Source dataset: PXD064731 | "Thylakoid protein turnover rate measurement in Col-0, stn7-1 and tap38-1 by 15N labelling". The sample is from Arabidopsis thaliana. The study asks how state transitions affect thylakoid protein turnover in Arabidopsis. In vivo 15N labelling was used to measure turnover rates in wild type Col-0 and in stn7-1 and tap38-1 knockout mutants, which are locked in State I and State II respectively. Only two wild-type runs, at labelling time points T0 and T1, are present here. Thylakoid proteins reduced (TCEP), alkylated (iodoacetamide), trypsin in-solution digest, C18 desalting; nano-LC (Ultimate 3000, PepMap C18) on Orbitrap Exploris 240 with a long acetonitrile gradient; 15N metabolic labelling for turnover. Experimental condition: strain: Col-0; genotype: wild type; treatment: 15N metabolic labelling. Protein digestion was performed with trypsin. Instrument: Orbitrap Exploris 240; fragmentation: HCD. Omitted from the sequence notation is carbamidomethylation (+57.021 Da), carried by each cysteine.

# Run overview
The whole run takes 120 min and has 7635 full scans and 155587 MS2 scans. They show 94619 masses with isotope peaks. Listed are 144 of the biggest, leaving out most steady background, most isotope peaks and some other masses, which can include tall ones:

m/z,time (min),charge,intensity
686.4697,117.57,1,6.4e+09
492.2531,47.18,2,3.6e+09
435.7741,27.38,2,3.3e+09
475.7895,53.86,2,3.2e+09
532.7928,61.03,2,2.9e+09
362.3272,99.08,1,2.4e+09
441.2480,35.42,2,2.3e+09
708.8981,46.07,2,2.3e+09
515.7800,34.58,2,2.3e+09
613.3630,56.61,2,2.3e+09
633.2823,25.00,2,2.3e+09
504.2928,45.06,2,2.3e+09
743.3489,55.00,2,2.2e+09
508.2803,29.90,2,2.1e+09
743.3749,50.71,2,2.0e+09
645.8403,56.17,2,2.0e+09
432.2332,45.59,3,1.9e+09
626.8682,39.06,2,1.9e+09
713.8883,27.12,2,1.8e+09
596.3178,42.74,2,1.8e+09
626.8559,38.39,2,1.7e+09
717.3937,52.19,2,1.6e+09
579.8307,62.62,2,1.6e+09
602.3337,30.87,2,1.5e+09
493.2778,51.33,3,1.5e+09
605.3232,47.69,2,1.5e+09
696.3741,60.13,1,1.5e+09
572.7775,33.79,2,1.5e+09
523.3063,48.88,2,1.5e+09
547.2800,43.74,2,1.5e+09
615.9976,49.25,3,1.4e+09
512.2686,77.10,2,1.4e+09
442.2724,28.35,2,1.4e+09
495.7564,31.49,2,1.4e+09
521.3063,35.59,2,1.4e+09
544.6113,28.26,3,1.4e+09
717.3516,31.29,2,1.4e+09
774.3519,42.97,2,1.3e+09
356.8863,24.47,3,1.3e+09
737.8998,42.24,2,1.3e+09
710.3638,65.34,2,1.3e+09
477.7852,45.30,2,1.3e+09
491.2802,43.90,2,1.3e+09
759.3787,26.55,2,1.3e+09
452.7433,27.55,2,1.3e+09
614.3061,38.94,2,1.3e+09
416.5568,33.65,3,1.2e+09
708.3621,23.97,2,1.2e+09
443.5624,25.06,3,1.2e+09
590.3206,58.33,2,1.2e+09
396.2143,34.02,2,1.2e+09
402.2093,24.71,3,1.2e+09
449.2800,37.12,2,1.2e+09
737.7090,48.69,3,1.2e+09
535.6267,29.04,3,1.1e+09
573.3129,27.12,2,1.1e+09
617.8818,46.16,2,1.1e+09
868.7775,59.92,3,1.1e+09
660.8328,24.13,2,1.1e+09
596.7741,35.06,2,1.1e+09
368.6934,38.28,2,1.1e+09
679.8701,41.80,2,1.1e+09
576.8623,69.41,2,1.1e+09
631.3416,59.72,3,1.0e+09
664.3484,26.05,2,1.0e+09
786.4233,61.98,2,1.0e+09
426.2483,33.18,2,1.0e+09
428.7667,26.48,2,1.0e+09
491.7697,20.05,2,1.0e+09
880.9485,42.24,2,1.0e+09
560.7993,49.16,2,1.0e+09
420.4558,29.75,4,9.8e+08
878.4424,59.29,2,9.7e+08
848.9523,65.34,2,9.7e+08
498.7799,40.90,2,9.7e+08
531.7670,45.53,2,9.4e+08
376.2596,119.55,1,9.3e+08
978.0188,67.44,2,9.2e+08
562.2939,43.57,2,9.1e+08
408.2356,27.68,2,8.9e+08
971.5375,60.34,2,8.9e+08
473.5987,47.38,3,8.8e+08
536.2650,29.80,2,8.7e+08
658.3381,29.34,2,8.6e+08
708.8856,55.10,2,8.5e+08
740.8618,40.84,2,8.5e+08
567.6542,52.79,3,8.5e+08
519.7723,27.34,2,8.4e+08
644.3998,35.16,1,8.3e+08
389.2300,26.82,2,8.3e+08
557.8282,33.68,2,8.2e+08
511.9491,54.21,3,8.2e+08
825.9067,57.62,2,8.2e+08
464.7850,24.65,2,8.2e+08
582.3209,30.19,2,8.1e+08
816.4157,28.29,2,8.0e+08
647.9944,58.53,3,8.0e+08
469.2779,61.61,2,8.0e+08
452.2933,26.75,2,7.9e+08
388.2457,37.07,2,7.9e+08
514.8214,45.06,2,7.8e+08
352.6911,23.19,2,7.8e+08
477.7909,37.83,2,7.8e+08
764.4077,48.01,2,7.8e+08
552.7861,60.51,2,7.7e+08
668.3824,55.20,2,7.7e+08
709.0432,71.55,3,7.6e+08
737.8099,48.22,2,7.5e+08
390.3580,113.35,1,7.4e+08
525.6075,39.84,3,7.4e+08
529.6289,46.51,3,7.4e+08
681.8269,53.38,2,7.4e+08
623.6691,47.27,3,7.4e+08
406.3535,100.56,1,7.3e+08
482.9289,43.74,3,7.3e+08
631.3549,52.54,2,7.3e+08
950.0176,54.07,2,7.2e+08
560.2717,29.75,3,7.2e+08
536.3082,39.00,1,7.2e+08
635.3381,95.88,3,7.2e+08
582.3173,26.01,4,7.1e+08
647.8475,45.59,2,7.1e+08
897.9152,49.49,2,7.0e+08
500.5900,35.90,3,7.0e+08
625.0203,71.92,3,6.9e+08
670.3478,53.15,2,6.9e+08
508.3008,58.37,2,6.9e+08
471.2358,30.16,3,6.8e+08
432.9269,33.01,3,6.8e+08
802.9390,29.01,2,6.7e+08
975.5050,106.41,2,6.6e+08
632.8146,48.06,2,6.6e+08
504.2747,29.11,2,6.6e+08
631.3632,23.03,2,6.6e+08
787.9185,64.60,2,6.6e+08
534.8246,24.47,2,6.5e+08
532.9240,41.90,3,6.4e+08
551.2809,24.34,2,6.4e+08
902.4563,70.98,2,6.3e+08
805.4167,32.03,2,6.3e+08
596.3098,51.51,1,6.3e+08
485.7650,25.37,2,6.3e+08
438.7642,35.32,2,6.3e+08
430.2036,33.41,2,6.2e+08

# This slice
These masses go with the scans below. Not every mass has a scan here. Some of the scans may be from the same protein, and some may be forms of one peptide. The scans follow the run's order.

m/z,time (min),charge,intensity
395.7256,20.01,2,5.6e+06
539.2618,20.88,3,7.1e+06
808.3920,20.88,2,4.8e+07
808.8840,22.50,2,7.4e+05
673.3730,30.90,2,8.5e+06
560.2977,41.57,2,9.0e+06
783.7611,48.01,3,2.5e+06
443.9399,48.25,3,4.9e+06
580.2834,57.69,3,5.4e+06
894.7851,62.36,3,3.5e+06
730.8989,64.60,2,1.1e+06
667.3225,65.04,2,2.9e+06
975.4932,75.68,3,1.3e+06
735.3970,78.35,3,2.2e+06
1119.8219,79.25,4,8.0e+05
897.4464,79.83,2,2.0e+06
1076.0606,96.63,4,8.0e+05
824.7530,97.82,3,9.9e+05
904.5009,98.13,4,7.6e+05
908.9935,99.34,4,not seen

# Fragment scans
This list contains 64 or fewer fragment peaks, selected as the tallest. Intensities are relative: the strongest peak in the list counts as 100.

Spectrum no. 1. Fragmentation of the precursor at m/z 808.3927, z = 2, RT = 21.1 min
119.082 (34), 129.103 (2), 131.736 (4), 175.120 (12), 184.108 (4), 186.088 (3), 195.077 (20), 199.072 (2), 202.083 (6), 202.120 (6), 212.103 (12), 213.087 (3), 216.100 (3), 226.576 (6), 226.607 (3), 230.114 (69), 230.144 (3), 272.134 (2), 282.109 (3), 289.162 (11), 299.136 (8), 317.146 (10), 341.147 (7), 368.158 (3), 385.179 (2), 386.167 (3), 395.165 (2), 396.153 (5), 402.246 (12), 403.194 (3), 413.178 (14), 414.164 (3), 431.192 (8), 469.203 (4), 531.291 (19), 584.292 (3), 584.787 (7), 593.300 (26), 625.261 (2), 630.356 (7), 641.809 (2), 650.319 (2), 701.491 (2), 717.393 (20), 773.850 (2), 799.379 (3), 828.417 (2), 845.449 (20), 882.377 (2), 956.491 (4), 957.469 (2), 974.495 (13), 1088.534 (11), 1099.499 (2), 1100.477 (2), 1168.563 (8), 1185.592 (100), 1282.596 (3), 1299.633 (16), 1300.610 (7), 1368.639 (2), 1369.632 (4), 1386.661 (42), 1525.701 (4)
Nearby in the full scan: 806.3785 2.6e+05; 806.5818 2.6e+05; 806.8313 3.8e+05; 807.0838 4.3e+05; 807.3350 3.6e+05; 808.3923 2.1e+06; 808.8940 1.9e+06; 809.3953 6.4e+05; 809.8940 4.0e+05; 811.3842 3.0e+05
Assignment: TQSNPNEQSVELNR (99%)
From: Photosystem II reaction center protein L (psbL, P60129)
What each peak is:
175.120 y1+
289.162 y2+
402.246 y3+
531.291 y4+
630.356 y5+
717.393 y6+
845.449 y7+
974.495 y8+
1088.534 y9+
1185.592 y10+
593.300 y10++
1299.633 y11+
650.319 y11++
1386.661 y12+
230.114 b2+
317.146 b3+
431.192 b4+
272.134 y2-NH3+
828.417 y7-NH3+
956.491 y8-H2O+
957.469 y8-NH3+
1168.563 y10-NH3+
584.292 y10-H2O++
584.787 y10-NH3++
1282.596 y11-NH3+
641.809 y11-NH3++
1368.639 y12-H2O+
1369.632 y12-NH3+
212.103 b2-H2O+
213.087 b2-NH3+
299.136 b3-H2O+
413.178 b4-H2O+
414.164 b4-NH3+
625.261 b6-NH3+
202.120 a2+
403.194 a4+
799.379 p-H2O++
202.083 internal SN
216.100 internal QS
341.147 internal PNE
469.203 internal PNEQ

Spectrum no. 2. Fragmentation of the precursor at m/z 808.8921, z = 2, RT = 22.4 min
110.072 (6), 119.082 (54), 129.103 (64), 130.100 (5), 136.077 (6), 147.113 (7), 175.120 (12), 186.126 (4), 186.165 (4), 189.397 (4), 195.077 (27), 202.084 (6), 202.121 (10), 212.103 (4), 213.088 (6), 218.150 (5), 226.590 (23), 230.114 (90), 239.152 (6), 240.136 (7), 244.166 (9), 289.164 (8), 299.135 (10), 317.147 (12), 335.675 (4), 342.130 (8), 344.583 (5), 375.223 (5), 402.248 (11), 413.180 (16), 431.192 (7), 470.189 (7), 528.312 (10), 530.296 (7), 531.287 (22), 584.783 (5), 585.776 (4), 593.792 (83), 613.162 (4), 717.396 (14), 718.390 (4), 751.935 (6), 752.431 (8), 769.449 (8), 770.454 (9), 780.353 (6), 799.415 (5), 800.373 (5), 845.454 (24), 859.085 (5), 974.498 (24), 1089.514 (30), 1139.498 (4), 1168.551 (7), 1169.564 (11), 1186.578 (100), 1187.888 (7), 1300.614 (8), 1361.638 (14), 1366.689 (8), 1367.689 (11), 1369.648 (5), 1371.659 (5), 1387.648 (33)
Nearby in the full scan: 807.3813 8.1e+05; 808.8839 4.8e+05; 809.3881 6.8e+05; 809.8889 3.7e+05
Against scan 1, the neutral mass is about 1.00 Da heavier. The peaks in common include scan 1's b4+, y1+, y2+, y3+, y4+, y6+, y7+ and y8+. Shifted by that mass, divided by the ion's charge: scan 1's y9+ to 1089.514, y10+ to 1186.578, y10++ to 593.792, y11+ to 1300.614, y12+ to 1387.648.
Assignment: TQSNPN[Deamidated]EQSVELNR (90%)
From: Photosystem II reaction center protein L (psbL, P60129)
What each peak is:
175.120 y1+
289.164 y2+
402.248 y3+
531.287 y4+
717.396 y6+
845.454 y7+
974.498 y8+
1089.514 y9+
1186.578 y10+
593.792 y10++
1300.614 y11+
1387.648 y12+
230.114 b2+
317.147 b3+
431.192 b4+
1168.551 y10-H2O+
1169.564 y10-NH3+
584.783 y10-H2O++
1369.648 y12-H2O+
212.103 b2-H2O+
213.088 b2-NH3+
299.135 b3-H2O+
413.180 b4-H2O+
202.121 a2+
800.373 p-NH3++
202.084 internal SN
342.130 internal PN[Deamidated]E
470.189 internal PN[Deamidated]EQ

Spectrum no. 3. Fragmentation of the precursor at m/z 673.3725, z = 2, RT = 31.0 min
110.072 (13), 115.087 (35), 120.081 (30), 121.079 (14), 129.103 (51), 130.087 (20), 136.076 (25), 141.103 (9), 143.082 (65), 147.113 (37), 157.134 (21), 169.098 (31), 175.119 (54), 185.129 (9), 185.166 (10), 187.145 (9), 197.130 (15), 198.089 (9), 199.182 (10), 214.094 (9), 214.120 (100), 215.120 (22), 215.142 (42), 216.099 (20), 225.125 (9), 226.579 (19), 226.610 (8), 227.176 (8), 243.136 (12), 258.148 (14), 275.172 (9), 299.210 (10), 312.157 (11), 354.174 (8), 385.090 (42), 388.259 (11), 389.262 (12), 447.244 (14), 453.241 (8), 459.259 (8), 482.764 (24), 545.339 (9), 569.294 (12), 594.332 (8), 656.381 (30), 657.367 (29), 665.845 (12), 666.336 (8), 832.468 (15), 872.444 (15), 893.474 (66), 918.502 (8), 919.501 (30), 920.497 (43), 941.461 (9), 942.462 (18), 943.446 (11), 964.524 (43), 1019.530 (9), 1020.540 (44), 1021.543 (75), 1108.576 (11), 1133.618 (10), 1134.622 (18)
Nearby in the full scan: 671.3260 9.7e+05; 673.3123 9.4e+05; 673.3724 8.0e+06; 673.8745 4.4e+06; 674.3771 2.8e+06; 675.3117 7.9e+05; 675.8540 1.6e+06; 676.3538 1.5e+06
Assignment: AAALTSSDQLLQK (99%)
From: hypothetical protein (AT9943_LOCUS3490, A0A7G2DWK4)
What each peak is:
147.113 y1+
275.172 y2+
388.259 y3+
143.082 b2+
214.120 b3+
129.103 y1-H2O+
130.087 y1-NH3+
258.148 y2-NH3+
941.461 b10-NH3+
115.087 a2+
215.120 b3+ isotope

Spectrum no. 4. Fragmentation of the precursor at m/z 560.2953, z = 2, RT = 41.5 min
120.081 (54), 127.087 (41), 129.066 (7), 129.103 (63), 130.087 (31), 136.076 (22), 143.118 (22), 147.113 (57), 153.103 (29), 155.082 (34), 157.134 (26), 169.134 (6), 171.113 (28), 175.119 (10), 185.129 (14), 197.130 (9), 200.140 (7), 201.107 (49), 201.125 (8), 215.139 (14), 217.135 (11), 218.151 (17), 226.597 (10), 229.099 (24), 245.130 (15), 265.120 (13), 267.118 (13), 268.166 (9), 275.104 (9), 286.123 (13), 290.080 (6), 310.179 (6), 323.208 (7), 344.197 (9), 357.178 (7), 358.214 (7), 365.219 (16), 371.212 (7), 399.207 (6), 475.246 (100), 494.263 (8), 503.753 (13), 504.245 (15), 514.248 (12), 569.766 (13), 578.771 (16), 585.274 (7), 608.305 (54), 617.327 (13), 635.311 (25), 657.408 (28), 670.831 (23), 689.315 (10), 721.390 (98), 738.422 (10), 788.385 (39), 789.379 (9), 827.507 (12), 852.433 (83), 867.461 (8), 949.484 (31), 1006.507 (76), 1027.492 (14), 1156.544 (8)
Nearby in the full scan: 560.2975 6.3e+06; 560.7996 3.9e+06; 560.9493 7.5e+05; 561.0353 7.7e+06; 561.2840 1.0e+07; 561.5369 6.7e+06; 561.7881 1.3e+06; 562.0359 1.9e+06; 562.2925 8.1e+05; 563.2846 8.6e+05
Assignment: IGPMLNEFAK (99%)
From: GDSL esterase/lipase ESM1 (ESM1, Q9LJG3)
What each peak is:
147.113 y1+
218.151 y2+
365.219 y3+
494.263 y4+
608.305 y5+
721.390 y6+
852.433 y7+
949.484 y8+
475.246 y8++
1006.507 y9+
503.753 y9++
171.113 b2+
268.166 b3+
399.207 b4+
129.103 y1-H2O+
130.087 y1-NH3+
200.140 y2-H2O+
201.125 y2-NH3+
153.103 b2-H2O+
143.118 a2+
371.212 a4+
127.087 internal GP-CO
155.082 internal GP
201.107 internal PM-CO
229.099 internal PM
286.123 internal GPM
357.178 internal LNE
504.245 internal LNEF
585.274 internal PMLNE
120.081 imm(F)
Further peaks fit a co-eluting peptide: VPFISEDIALECEGKDKYK/4 at m/z 561.03, with b2+ 197.130, y2+ 310.179, b3+ 344.197, y6+ 738.422, b7+ 788.385, y7+ 867.461, y8+ 1027.492

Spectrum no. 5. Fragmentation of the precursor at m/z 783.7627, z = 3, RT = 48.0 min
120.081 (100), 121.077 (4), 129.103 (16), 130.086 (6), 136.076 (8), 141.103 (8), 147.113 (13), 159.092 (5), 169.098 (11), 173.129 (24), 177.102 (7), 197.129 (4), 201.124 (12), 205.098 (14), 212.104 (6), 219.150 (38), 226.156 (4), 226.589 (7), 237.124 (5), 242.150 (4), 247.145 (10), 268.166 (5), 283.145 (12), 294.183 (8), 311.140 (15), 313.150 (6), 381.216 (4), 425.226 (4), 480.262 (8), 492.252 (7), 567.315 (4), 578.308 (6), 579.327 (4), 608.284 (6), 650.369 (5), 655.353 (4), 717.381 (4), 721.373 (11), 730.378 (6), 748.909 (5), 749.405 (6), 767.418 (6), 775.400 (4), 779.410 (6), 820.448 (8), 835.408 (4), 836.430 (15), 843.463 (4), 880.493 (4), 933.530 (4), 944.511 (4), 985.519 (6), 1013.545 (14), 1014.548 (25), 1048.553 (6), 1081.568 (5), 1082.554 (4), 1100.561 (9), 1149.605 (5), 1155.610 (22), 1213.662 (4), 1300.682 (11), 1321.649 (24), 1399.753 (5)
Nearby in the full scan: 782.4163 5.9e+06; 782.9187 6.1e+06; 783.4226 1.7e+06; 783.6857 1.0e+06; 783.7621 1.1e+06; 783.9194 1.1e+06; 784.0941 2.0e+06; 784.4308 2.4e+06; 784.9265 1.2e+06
Assignment: SLNPKPNTTQLPNTLYSVSFK (99%)
From: Uncharacterized protein (At5g62140, A0A654GDA3)
What each peak is:
147.113 y1+
294.183 y2+
381.216 y3+
567.315 y5+
730.378 y6+
843.463 y7+
944.511 y8+
1155.610 y10+
578.308 y10++
749.405 y13++
201.124 b2+
1081.568 b10+
129.103 y1-H2O+
130.086 y1-NH3+
173.129 a2+
313.150 internal PNT
120.081 imm(F)
136.076 imm(Y)

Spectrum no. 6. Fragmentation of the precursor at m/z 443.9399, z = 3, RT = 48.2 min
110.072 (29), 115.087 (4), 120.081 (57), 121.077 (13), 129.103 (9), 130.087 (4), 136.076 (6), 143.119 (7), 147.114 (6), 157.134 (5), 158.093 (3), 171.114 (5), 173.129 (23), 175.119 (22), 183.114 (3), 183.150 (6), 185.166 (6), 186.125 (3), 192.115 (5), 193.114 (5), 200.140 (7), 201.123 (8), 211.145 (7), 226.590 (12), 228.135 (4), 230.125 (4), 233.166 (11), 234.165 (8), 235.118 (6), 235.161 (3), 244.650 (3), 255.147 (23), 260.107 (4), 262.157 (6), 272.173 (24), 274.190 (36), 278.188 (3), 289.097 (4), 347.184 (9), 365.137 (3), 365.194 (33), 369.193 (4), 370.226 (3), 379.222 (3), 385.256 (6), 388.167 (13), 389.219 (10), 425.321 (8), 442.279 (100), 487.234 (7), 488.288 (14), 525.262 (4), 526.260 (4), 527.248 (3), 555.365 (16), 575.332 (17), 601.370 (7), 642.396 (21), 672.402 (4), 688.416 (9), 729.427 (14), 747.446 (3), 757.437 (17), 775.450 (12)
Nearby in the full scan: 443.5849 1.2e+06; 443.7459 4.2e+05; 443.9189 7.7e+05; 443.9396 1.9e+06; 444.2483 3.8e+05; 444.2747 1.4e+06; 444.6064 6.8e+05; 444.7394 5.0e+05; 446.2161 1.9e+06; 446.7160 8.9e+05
Assignment: KIIFPRFGVPR (65%)
From: Retroelement pol polyprotein-like (Q9LJS9), if the peptide is right
What each peak is:
175.119 y1+
272.173 y2+
186.125 y3++
575.332 y5+
488.288 y8++
601.370 y10++
158.093 y1-NH3+
255.147 y2-NH3+
120.081 imm(F)
Further peaks fit a co-eluting peptide: VCQVIGAIVDVR/3 at m/z 443.58, with b2+ 260.107, y2+ 274.190, b3+ 388.167, y3+ 389.219, b4+ 487.234, y7+ 729.427

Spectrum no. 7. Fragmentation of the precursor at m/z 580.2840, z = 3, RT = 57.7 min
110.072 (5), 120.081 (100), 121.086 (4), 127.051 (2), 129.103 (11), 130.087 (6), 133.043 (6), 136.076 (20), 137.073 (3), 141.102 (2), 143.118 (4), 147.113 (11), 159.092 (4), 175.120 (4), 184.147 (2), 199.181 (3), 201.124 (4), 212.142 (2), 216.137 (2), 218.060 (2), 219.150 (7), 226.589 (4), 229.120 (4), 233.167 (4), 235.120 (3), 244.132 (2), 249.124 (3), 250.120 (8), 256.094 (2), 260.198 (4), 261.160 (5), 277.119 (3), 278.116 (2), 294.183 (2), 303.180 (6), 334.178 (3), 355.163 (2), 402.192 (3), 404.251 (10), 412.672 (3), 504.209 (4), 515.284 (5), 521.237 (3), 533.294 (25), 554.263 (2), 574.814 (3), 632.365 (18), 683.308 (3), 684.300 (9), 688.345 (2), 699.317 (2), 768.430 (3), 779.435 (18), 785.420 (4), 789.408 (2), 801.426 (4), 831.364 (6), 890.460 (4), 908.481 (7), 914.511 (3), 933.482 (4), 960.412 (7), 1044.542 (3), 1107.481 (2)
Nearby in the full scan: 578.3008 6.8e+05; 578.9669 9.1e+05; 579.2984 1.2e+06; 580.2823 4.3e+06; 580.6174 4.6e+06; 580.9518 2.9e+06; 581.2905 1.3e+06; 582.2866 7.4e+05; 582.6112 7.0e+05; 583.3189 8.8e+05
Assignment: NYKDYFEFVEGSIK (99%)
From: hypothetical protein (AT9943_LOCUS3490, A0A7G2DWK4)
What each peak is:
147.113 y1+
260.198 y2+
404.251 y4+
533.294 y5+
632.365 y6+
779.435 y7+
908.481 y8+
278.116 b2+
521.237 b4+
684.300 b5+
831.364 b6+
960.412 b7+
1107.481 b8+
129.103 y1-H2O+
130.087 y1-NH3+
515.284 y5-H2O+
890.460 y8-H2O+
504.209 b4-NH3+
250.120 a2+
201.124 internal SI
229.120 internal VE
244.132 internal KD
249.124 internal FE-CO
277.119 internal FE
554.263 internal KDYF
120.081 imm(F)
136.076 imm(Y)
121.086 imm(F) isotope

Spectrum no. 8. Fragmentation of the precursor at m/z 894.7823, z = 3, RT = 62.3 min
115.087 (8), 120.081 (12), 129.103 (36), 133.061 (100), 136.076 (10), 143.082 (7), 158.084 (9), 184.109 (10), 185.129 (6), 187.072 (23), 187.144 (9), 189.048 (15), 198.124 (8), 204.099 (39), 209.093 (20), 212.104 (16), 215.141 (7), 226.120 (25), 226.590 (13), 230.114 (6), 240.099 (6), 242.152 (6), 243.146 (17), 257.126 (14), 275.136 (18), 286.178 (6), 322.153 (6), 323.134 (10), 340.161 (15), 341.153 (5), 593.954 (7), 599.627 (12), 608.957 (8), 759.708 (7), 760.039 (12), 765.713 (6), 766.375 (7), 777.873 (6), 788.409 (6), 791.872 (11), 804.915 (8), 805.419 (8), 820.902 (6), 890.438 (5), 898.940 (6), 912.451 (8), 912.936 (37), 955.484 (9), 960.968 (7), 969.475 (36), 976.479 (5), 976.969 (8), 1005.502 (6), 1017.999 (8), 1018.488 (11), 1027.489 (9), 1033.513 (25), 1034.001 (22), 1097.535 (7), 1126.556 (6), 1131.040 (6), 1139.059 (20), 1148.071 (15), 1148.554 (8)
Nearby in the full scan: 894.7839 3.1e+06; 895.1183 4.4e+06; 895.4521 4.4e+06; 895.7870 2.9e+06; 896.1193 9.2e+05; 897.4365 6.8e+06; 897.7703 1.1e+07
Assignment: NKPGVYTKVCN[Deamidated]YVNWIQQTIAAN (45%); or NKPGVYTKVCNYVN[Deamidated]WIQQTIAAN (30%)
The fragments leave the site open.
From: Trypsin (P00761, Sus scrofa), a common contaminant, if the peptide is right
What each peak is (best match):
133.061 y1+
204.099 y2+
275.136 y3+
243.146 b2+
912.936 b15++
969.475 b16++
1033.513 b17++
1097.535 b18++
1148.071 b19++
187.072 y2-NH3+
257.126 y3-H2O+
226.120 b2-NH3+
960.968 b16-NH3++
1139.059 b19-H2O++
115.087 internal AA-CO
143.082 internal AA
185.129 internal IA
187.144 internal TI-CO
212.104 internal QT-H2O
215.141 internal TI
230.114 internal QT
242.152 internal IQ
286.178 internal TIA
136.076 imm(Y)

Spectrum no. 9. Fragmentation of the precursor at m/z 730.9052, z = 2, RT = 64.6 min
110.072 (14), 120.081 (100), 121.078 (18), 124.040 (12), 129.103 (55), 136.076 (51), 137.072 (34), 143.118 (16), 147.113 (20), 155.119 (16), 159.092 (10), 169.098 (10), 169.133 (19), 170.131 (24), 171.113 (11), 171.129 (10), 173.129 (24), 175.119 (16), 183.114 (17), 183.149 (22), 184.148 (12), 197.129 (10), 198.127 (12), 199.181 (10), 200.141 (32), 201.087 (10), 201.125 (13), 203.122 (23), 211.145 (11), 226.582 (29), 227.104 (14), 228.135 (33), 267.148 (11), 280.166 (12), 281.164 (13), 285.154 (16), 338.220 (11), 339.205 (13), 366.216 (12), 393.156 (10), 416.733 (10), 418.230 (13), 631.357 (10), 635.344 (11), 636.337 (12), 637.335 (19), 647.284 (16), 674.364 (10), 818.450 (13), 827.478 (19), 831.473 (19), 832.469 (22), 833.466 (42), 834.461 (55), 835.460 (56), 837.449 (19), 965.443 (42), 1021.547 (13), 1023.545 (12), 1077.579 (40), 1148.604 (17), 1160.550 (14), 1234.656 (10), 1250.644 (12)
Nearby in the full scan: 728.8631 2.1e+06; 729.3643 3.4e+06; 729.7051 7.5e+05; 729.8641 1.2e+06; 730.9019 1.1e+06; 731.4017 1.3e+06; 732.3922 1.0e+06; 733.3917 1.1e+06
Assignment: QVGVPSLVCFLNK (90%)
From: Elongation factor Tu, mitochondrial (TUFA, Q9ZT91)
What each peak is:
147.113 y1+
1077.579 y9+
228.135 b2+
285.154 b3+
129.103 y1-H2O+
267.148 b3-H2O+
366.216 b4-H2O+
200.141 a2+
120.081 imm(F)

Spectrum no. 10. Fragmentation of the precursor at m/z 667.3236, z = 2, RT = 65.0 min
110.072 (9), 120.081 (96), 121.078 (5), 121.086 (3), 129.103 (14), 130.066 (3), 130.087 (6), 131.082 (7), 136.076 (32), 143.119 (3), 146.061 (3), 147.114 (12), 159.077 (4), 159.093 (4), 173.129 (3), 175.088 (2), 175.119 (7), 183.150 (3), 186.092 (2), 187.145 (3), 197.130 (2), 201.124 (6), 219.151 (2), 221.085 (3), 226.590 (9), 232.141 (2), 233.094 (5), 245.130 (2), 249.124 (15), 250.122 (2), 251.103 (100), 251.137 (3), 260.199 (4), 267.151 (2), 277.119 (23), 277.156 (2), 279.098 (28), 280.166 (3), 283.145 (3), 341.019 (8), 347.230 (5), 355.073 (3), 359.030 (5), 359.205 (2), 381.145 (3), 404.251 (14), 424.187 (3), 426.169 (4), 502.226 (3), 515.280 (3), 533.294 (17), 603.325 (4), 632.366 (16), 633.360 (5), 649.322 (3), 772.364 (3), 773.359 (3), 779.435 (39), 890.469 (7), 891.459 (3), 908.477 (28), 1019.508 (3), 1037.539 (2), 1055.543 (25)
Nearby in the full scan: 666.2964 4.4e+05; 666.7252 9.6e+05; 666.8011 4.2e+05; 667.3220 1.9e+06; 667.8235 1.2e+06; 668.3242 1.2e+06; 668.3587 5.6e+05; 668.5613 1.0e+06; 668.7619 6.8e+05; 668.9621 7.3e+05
Against scan 7, this peptide measures about 405.20 Da lighter. The peaks in common include scan 7's y1+, y2+, y4+, y5+, y6+, y7+ and y8+. Shifted by that mass: that scan's b5+ to 279.098 (b2+ here), b6+ to 426.169 (b3+ here).
Assignment: DYFEFVEGSIK (99%)
From: hypothetical protein (AT9943_LOCUS3490, A0A7G2DWK4)
What each peak is:
147.114 y1+
260.199 y2+
347.230 y3+
404.251 y4+
533.294 y5+
267.151 y5++
632.366 y6+
779.435 y7+
908.477 y8+
1055.543 y9+
279.098 b2+
426.169 b3+
129.103 y1-H2O+
130.087 y1-NH3+
515.280 y5-H2O+
890.469 y8-H2O+
891.459 y8-NH3+
1037.539 y9-H2O+
251.103 a2+
173.129 internal SI-CO
201.124 internal SI
249.124 internal FE-CO
277.119 internal FE
424.187 internal FEF
120.081 imm(F)
136.076 imm(Y)
121.086 imm(F) isotope

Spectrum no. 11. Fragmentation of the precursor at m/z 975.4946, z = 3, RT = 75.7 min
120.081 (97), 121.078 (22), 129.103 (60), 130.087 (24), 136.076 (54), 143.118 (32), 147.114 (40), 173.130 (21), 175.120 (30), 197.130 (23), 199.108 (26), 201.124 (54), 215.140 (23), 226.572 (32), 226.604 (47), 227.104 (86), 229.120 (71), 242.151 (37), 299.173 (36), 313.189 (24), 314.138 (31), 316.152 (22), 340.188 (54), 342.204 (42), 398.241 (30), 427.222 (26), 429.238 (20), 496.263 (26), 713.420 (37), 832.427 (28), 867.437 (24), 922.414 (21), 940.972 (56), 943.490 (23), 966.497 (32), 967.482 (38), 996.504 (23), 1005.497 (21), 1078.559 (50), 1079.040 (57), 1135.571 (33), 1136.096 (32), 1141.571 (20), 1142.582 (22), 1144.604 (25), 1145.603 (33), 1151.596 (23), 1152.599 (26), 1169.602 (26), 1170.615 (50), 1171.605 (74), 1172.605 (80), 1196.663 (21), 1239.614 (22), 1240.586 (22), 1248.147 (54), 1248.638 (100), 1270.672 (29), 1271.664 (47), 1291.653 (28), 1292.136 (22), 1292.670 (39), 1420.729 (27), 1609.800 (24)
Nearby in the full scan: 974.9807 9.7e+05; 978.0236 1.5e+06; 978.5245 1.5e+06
Assignment: IDISPEIFQ[Deamidated]GTINQESGKVELEFMAK (95%)
From: Uncharacterized protein (At5g62140, A0A654GDA3)
What each peak is:
147.114 y1+
496.263 y4+
867.437 y7+
966.497 y8+
1151.596 y10+
1609.800 y14+
940.972 y17++
1005.497 y18++
1079.040 y19++
1135.571 y20++
1248.638 y22++
1292.136 y23++
229.120 b2+
342.204 b3+
429.238 b4+
129.103 y1-H2O+
130.087 y1-NH3+
996.504 y18-H2O++
1239.614 y22-H2O++
1141.571 b21-H2O++
201.124 a2+
314.138 internal SPE
316.152 internal DIS
340.188 internal PEI
427.222 internal ISPE
120.081 imm(F)
1152.599 y10+ isotope

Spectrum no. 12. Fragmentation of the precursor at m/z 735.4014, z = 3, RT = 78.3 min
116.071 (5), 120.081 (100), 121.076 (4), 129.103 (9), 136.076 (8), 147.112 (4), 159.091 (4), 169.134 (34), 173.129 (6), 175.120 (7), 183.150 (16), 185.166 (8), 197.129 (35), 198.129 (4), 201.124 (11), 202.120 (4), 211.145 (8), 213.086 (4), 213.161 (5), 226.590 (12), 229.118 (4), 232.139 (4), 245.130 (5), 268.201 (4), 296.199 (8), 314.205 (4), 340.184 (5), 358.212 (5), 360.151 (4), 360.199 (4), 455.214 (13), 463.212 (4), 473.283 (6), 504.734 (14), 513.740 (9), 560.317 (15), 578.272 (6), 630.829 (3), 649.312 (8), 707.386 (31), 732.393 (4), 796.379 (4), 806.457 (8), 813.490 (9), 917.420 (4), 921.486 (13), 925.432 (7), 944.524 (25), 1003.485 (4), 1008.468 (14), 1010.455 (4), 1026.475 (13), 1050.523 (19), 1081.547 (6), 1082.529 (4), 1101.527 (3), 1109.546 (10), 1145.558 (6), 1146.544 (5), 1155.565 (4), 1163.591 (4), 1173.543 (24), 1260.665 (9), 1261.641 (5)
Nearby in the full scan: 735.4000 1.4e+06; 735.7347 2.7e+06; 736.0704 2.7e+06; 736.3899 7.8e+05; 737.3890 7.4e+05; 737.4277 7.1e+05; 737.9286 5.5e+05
Assignment: VLDKPFLMPIEDVFSIQGR (99%)
From: Elongation factor Tu, mitochondrial (TUFA, Q9ZT91)
What each peak is:
175.120 y1+
232.139 y2+
360.199 y3+
473.283 y4+
560.317 y5+
707.386 y6+
806.457 y7+
921.486 y8+
1050.523 y9+
1163.591 y10+
1260.665 y11+
630.829 y11++
213.161 b2+
813.490 b7+
944.524 b8+
185.166 a2+
173.129 internal SI-CO
183.150 internal PI-CO
201.124 internal SI
211.145 internal PI
229.118 internal LD
245.130 internal PF
358.212 internal PFL
455.214 internal PIED
120.081 imm(F)

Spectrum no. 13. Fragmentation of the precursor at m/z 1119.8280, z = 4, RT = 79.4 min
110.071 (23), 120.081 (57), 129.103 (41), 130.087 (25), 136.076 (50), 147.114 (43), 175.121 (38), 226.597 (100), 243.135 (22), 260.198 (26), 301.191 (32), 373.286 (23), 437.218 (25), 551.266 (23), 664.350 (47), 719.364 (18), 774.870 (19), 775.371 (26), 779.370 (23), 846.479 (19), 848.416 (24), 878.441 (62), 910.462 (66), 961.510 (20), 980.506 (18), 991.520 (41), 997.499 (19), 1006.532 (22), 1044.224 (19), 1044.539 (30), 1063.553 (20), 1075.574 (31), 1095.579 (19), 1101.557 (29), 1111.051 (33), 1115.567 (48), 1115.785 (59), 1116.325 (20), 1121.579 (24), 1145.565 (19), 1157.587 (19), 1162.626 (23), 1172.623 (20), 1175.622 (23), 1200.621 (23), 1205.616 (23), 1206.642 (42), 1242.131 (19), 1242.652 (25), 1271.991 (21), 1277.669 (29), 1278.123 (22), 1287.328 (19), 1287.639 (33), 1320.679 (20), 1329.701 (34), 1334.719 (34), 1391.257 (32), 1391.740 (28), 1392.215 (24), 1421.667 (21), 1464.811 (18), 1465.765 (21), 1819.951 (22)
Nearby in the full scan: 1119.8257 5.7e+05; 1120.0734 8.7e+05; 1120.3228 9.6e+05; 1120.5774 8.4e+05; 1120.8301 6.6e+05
Assignment: LGEHNIDVLEGNEQFINAAKIITHPNFN[Deamidated]GNTLDNDIMLIK (55%); or LGEHNIDVLEGNEQFINAAKIITHPN[Deamidated]FNGNTLDNDIMLIK (20%); or LGEHNIDVLEGNEQFINAAKIITHPNFNGN[Deamidated]TLDNDIMLIK (15%)
The fragments leave the site open.
From: Trypsin (P00761, Sus scrofa), a common contaminant
What each peak is (best match):
147.114 y1+
260.198 y2+
373.286 y3+
846.479 y7+
961.510 y8+
1175.622 y10+
910.462 y16++
1206.642 y21++
1242.131 y22++
1277.669 y23++
1334.719 y24++
1391.257 y25++
437.218 b4+
551.266 b5+
664.350 b6+
779.370 b7+
878.441 b8+
991.520 b9+
774.870 b14++
848.416 b15++
997.499 b18++
129.103 y1-H2O+
130.087 y1-NH3+
1329.701 y12-NH3+
1320.679 b24-NH3++
1115.567 p-NH3++++
243.135 internal LE
110.071 imm(H)
120.081 imm(F)
775.371 b14++ isotope

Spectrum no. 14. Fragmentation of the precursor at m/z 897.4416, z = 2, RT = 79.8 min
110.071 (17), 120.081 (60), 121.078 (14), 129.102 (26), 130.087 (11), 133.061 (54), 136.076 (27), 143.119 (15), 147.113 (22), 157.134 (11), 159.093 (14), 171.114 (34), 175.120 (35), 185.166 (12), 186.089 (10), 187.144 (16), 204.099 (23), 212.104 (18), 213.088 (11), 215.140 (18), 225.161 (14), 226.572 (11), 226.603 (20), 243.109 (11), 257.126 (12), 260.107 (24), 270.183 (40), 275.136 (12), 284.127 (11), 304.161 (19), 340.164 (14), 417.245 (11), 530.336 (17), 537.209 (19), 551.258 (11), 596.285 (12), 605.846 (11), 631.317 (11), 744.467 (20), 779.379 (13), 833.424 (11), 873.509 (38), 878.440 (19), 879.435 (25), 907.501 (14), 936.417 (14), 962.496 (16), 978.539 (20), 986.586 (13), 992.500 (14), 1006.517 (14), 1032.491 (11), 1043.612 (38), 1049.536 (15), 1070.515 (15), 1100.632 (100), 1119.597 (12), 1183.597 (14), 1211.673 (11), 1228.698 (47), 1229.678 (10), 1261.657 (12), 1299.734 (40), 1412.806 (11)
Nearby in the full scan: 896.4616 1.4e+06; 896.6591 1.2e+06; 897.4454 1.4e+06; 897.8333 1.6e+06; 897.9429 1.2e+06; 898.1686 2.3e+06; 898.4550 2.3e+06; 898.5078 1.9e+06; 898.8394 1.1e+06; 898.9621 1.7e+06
Assignment: VCNYVNWIQQTIAAN (90%)
From: Trypsin (P00761, Sus scrofa), a common contaminant
What each peak is:
133.061 y1+
204.099 y2+
275.136 y3+
260.107 b2+
537.209 b4+
186.089 y2-H2O+
257.126 y3-H2O+
136.076 imm(Y)
159.093 imm(W)

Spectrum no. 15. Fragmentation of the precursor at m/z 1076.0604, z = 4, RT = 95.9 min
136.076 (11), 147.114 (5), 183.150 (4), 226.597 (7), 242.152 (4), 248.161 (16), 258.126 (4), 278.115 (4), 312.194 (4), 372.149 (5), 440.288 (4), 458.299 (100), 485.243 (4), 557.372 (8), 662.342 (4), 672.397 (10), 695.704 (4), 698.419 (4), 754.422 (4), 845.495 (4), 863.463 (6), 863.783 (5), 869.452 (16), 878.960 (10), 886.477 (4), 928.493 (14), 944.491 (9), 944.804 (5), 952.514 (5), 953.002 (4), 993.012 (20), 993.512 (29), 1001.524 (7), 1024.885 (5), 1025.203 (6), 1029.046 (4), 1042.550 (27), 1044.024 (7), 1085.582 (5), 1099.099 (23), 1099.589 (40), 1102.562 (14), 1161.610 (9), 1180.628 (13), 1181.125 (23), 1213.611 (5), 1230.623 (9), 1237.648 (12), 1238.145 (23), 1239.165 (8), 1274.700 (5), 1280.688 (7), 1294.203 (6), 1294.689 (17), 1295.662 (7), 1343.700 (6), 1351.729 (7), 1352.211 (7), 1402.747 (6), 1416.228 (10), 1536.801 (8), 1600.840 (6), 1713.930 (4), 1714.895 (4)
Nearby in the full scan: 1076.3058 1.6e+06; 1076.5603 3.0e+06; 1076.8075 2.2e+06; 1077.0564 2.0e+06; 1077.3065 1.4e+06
Assignment: none found

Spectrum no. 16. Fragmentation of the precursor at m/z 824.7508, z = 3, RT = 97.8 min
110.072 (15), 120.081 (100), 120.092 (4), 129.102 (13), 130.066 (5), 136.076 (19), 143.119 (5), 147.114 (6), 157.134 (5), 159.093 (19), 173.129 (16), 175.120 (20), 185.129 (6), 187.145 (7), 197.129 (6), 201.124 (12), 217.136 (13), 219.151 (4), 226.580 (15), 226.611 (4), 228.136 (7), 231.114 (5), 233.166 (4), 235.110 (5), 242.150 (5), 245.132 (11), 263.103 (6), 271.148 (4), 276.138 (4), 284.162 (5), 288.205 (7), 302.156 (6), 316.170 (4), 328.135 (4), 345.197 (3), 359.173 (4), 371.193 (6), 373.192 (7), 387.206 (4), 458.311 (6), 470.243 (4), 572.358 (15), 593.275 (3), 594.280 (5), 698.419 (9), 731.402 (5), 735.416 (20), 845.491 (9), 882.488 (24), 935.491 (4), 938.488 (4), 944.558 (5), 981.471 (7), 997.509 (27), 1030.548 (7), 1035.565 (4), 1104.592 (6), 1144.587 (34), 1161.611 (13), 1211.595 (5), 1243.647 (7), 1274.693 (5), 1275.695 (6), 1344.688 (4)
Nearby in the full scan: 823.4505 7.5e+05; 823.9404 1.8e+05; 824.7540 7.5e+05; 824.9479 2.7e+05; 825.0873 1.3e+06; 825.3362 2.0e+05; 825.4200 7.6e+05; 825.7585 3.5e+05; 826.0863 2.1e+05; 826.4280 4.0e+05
Assignment: ISTSPYGFQFTVFDFYNAVLR (99%)
From: GDSL esterase/lipase ESM1 (ESM1, Q9LJG3)
What each peak is:
175.120 y1+
288.205 y2+
458.311 y4+
572.358 y5+
735.416 y6+
882.488 y7+
997.509 y8+
1144.587 y9+
1243.647 y10+
1344.688 y11+
201.124 b2+
981.471 b9+
284.162 b3-H2O+
371.193 b4-H2O+
1211.595 b11-H2O+
173.129 a2+
235.110 internal FD-CO
263.103 internal FD
276.138 internal FQ
593.275 internal PYGFQ
120.081 imm(F)
136.076 imm(Y)

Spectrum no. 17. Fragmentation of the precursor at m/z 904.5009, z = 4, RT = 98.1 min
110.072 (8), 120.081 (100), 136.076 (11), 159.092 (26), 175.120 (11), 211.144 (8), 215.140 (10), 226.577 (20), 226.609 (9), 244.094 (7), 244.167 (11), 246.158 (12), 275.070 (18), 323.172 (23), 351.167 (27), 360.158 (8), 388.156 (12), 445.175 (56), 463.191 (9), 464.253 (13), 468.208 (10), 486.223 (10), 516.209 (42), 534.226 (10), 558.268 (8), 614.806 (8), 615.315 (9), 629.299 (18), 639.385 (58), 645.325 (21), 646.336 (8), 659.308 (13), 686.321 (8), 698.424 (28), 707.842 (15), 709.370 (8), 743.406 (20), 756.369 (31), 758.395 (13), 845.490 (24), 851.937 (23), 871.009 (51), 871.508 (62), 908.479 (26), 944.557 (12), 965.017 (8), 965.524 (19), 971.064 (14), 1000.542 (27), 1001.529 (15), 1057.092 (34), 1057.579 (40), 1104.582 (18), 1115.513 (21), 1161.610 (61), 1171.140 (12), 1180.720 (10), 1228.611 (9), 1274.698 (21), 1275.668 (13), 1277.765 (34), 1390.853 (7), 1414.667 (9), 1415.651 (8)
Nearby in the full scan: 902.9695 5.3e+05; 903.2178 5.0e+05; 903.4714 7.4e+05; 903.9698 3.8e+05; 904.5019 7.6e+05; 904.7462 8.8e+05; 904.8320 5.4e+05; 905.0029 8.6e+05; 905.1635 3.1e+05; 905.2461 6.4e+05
Assignment: FSDGHIVPDFIADFISIPN[Ammonia-loss]GVLPPVLKPGVDISR (35%)
From: GDSL esterase/lipase ESM1 (ESM1, Q9LJG3), if the peptide is right
What each peak is:
175.120 y1+
743.406 y7+
871.508 y8+
1180.720 y11+
1277.765 y12+
639.385 y12++
1390.853 y13+
871.009 y17++
971.064 y19++
756.369 b7+
1115.513 b10+
558.268 b10++
1228.611 b11+
614.806 b11++
1414.667 b13+
707.842 b13++
351.167 internal PN[Ammonia-loss]GV
360.158 internal PDF
464.253 internal PN[Ammonia-loss]GVL
659.308 internal PDFIAD
110.072 imm(H)
120.081 imm(F)

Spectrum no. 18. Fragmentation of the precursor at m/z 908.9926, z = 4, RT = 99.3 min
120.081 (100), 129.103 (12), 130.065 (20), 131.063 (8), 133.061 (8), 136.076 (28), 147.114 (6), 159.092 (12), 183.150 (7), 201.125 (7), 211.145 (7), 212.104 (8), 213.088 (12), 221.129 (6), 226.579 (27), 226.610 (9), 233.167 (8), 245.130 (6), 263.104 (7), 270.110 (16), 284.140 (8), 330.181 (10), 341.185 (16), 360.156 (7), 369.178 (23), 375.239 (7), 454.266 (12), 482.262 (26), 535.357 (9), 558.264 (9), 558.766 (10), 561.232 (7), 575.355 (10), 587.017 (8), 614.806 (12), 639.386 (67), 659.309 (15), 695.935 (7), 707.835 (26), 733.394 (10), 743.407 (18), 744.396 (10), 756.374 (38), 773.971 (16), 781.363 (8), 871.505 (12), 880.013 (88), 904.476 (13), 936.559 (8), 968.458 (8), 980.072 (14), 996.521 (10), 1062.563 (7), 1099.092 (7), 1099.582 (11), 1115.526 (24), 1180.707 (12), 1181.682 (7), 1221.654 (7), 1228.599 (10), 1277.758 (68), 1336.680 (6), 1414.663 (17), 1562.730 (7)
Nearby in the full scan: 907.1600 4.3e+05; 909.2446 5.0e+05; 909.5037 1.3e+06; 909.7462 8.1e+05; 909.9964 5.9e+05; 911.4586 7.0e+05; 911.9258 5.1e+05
Assignment: FSDGHIVPDFIADFISIPN[Deamidated]GVLPPVLKPGVDISR (95%)
From: GDSL esterase/lipase ESM1 (ESM1, Q9LJG3)
What each peak is:
375.239 y3+
743.407 y7+
871.505 y8+
1180.707 y11+
1277.758 y12+
639.386 y12++
695.935 y13++
773.971 y15++
880.013 y17++
587.017 y17+++
936.559 y18++
980.072 y19++
756.374 b7+
968.458 b9+
1115.526 b10+
558.264 b10++
1228.599 b11+
614.806 b11++
1414.663 b13+
707.835 b13++
781.363 b14++
996.521 b28+++
904.476 p-H2O++++
183.150 internal IP-CO
201.125 internal IS
211.145 internal IP
213.088 internal PD
263.104 internal DF
270.110 internal PN[Deamidated]G
360.156 internal PDF
369.178 internal PN[Deamidated]GV
482.262 internal PN[Deamidated]GVL
659.309 internal PDFIAD
120.081 imm(F)
558.766 b10++ isotope

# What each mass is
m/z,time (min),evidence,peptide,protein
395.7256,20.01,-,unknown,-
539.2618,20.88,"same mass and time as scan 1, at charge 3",TQSNPNEQSVELNR,psbL
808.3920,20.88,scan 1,TQSNPNEQSVELNR,psbL
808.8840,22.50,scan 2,TQSNPN[Deamidated]EQSVELNR,psbL
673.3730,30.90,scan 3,AAALTSSDQLLQK,hypothetical protein (A0A7G2DWK4)
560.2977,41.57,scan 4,IGPMLNEFAK,ESM1
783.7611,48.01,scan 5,SLNPKPNTTQLPNTLYSVSFK,Uncharacterized protein (A0A654GDA3)
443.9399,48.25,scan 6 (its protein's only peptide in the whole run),KIIFPRFGVPR (uncertain),"Retroelement pol polyprotein-like (Q9LJS9), if the peptide is right (rests on one peptide)"
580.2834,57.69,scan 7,NYKDYFEFVEGSIK,hypothetical protein (A0A7G2DWK4)
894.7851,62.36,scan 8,NKPGVYTKVCN[Deamidated]YVNWIQQTIAAN (only a guess),"Trypsin (P00761) of Sus scrofa, a contaminant, if the peptide is right"
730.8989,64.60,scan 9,QVGVPSLVCFLNK,TUFA
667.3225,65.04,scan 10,DYFEFVEGSIK,hypothetical protein (A0A7G2DWK4)
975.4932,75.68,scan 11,IDISPEIFQ[Deamidated]GTINQESGKVELEFMAK,Uncharacterized protein (A0A654GDA3)
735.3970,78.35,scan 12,VLDKPFLMPIEDVFSIQGR,TUFA
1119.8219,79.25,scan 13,LGEHNIDVLEGNEQFINAAKIITHPNFN[Deamidated]GNTLDNDIMLIK (site uncertain),"Trypsin (P00761) of Sus scrofa, a contaminant"
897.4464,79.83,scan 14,VCNYVNWIQQTIAAN,"Trypsin (P00761) of Sus scrofa, a contaminant"
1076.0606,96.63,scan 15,unknown,-
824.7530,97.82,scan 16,ISTSPYGFQFTVFDFYNAVLR,ESM1
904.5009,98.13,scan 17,FSDGHIVPDFIADFISIPN[Ammonia-loss]GVLPPVLKPGVDISR (only a guess),"ESM1, if the peptide is right"
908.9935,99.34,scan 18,FSDGHIVPDFIADFISIPN[Deamidated]GVLPPVLKPGVDISR,ESM1

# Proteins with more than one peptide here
- Scans 3, 7 and 10: 3 peptides of hypothetical protein (AT9943_LOCUS3490, A0A7G2DWK4). These scans cover residues 58-70 and 94-107 of its 135 residues.
- Scans 4, 16 and 18: 3 peptides of GDSL esterase/lipase ESM1 (ESM1, Q9LJG3). These scans cover residues 77-110 and 244-274 of its 392 residues. Scan 17 may belong here too.
- Scans 5 and 11: 2 peptides of Uncharacterized protein (At5g62140, A0A654GDA3). These scans cover residues 37-57 and 131-156 of its 241 residues.
- Scans 9 and 12: 2 peptides of Elongation factor Tu, mitochondrial (TUFA, Q9ZT91). These scans cover residues 180-192 and 263-281 of its 454 residues.
- Scans 13 and 14: 2 peptides of Trypsin (P00761, Sus scrofa), a common contaminant. These scans cover residues 58-97 and 217-231 of its 231 residues. Scan 8 may belong here too.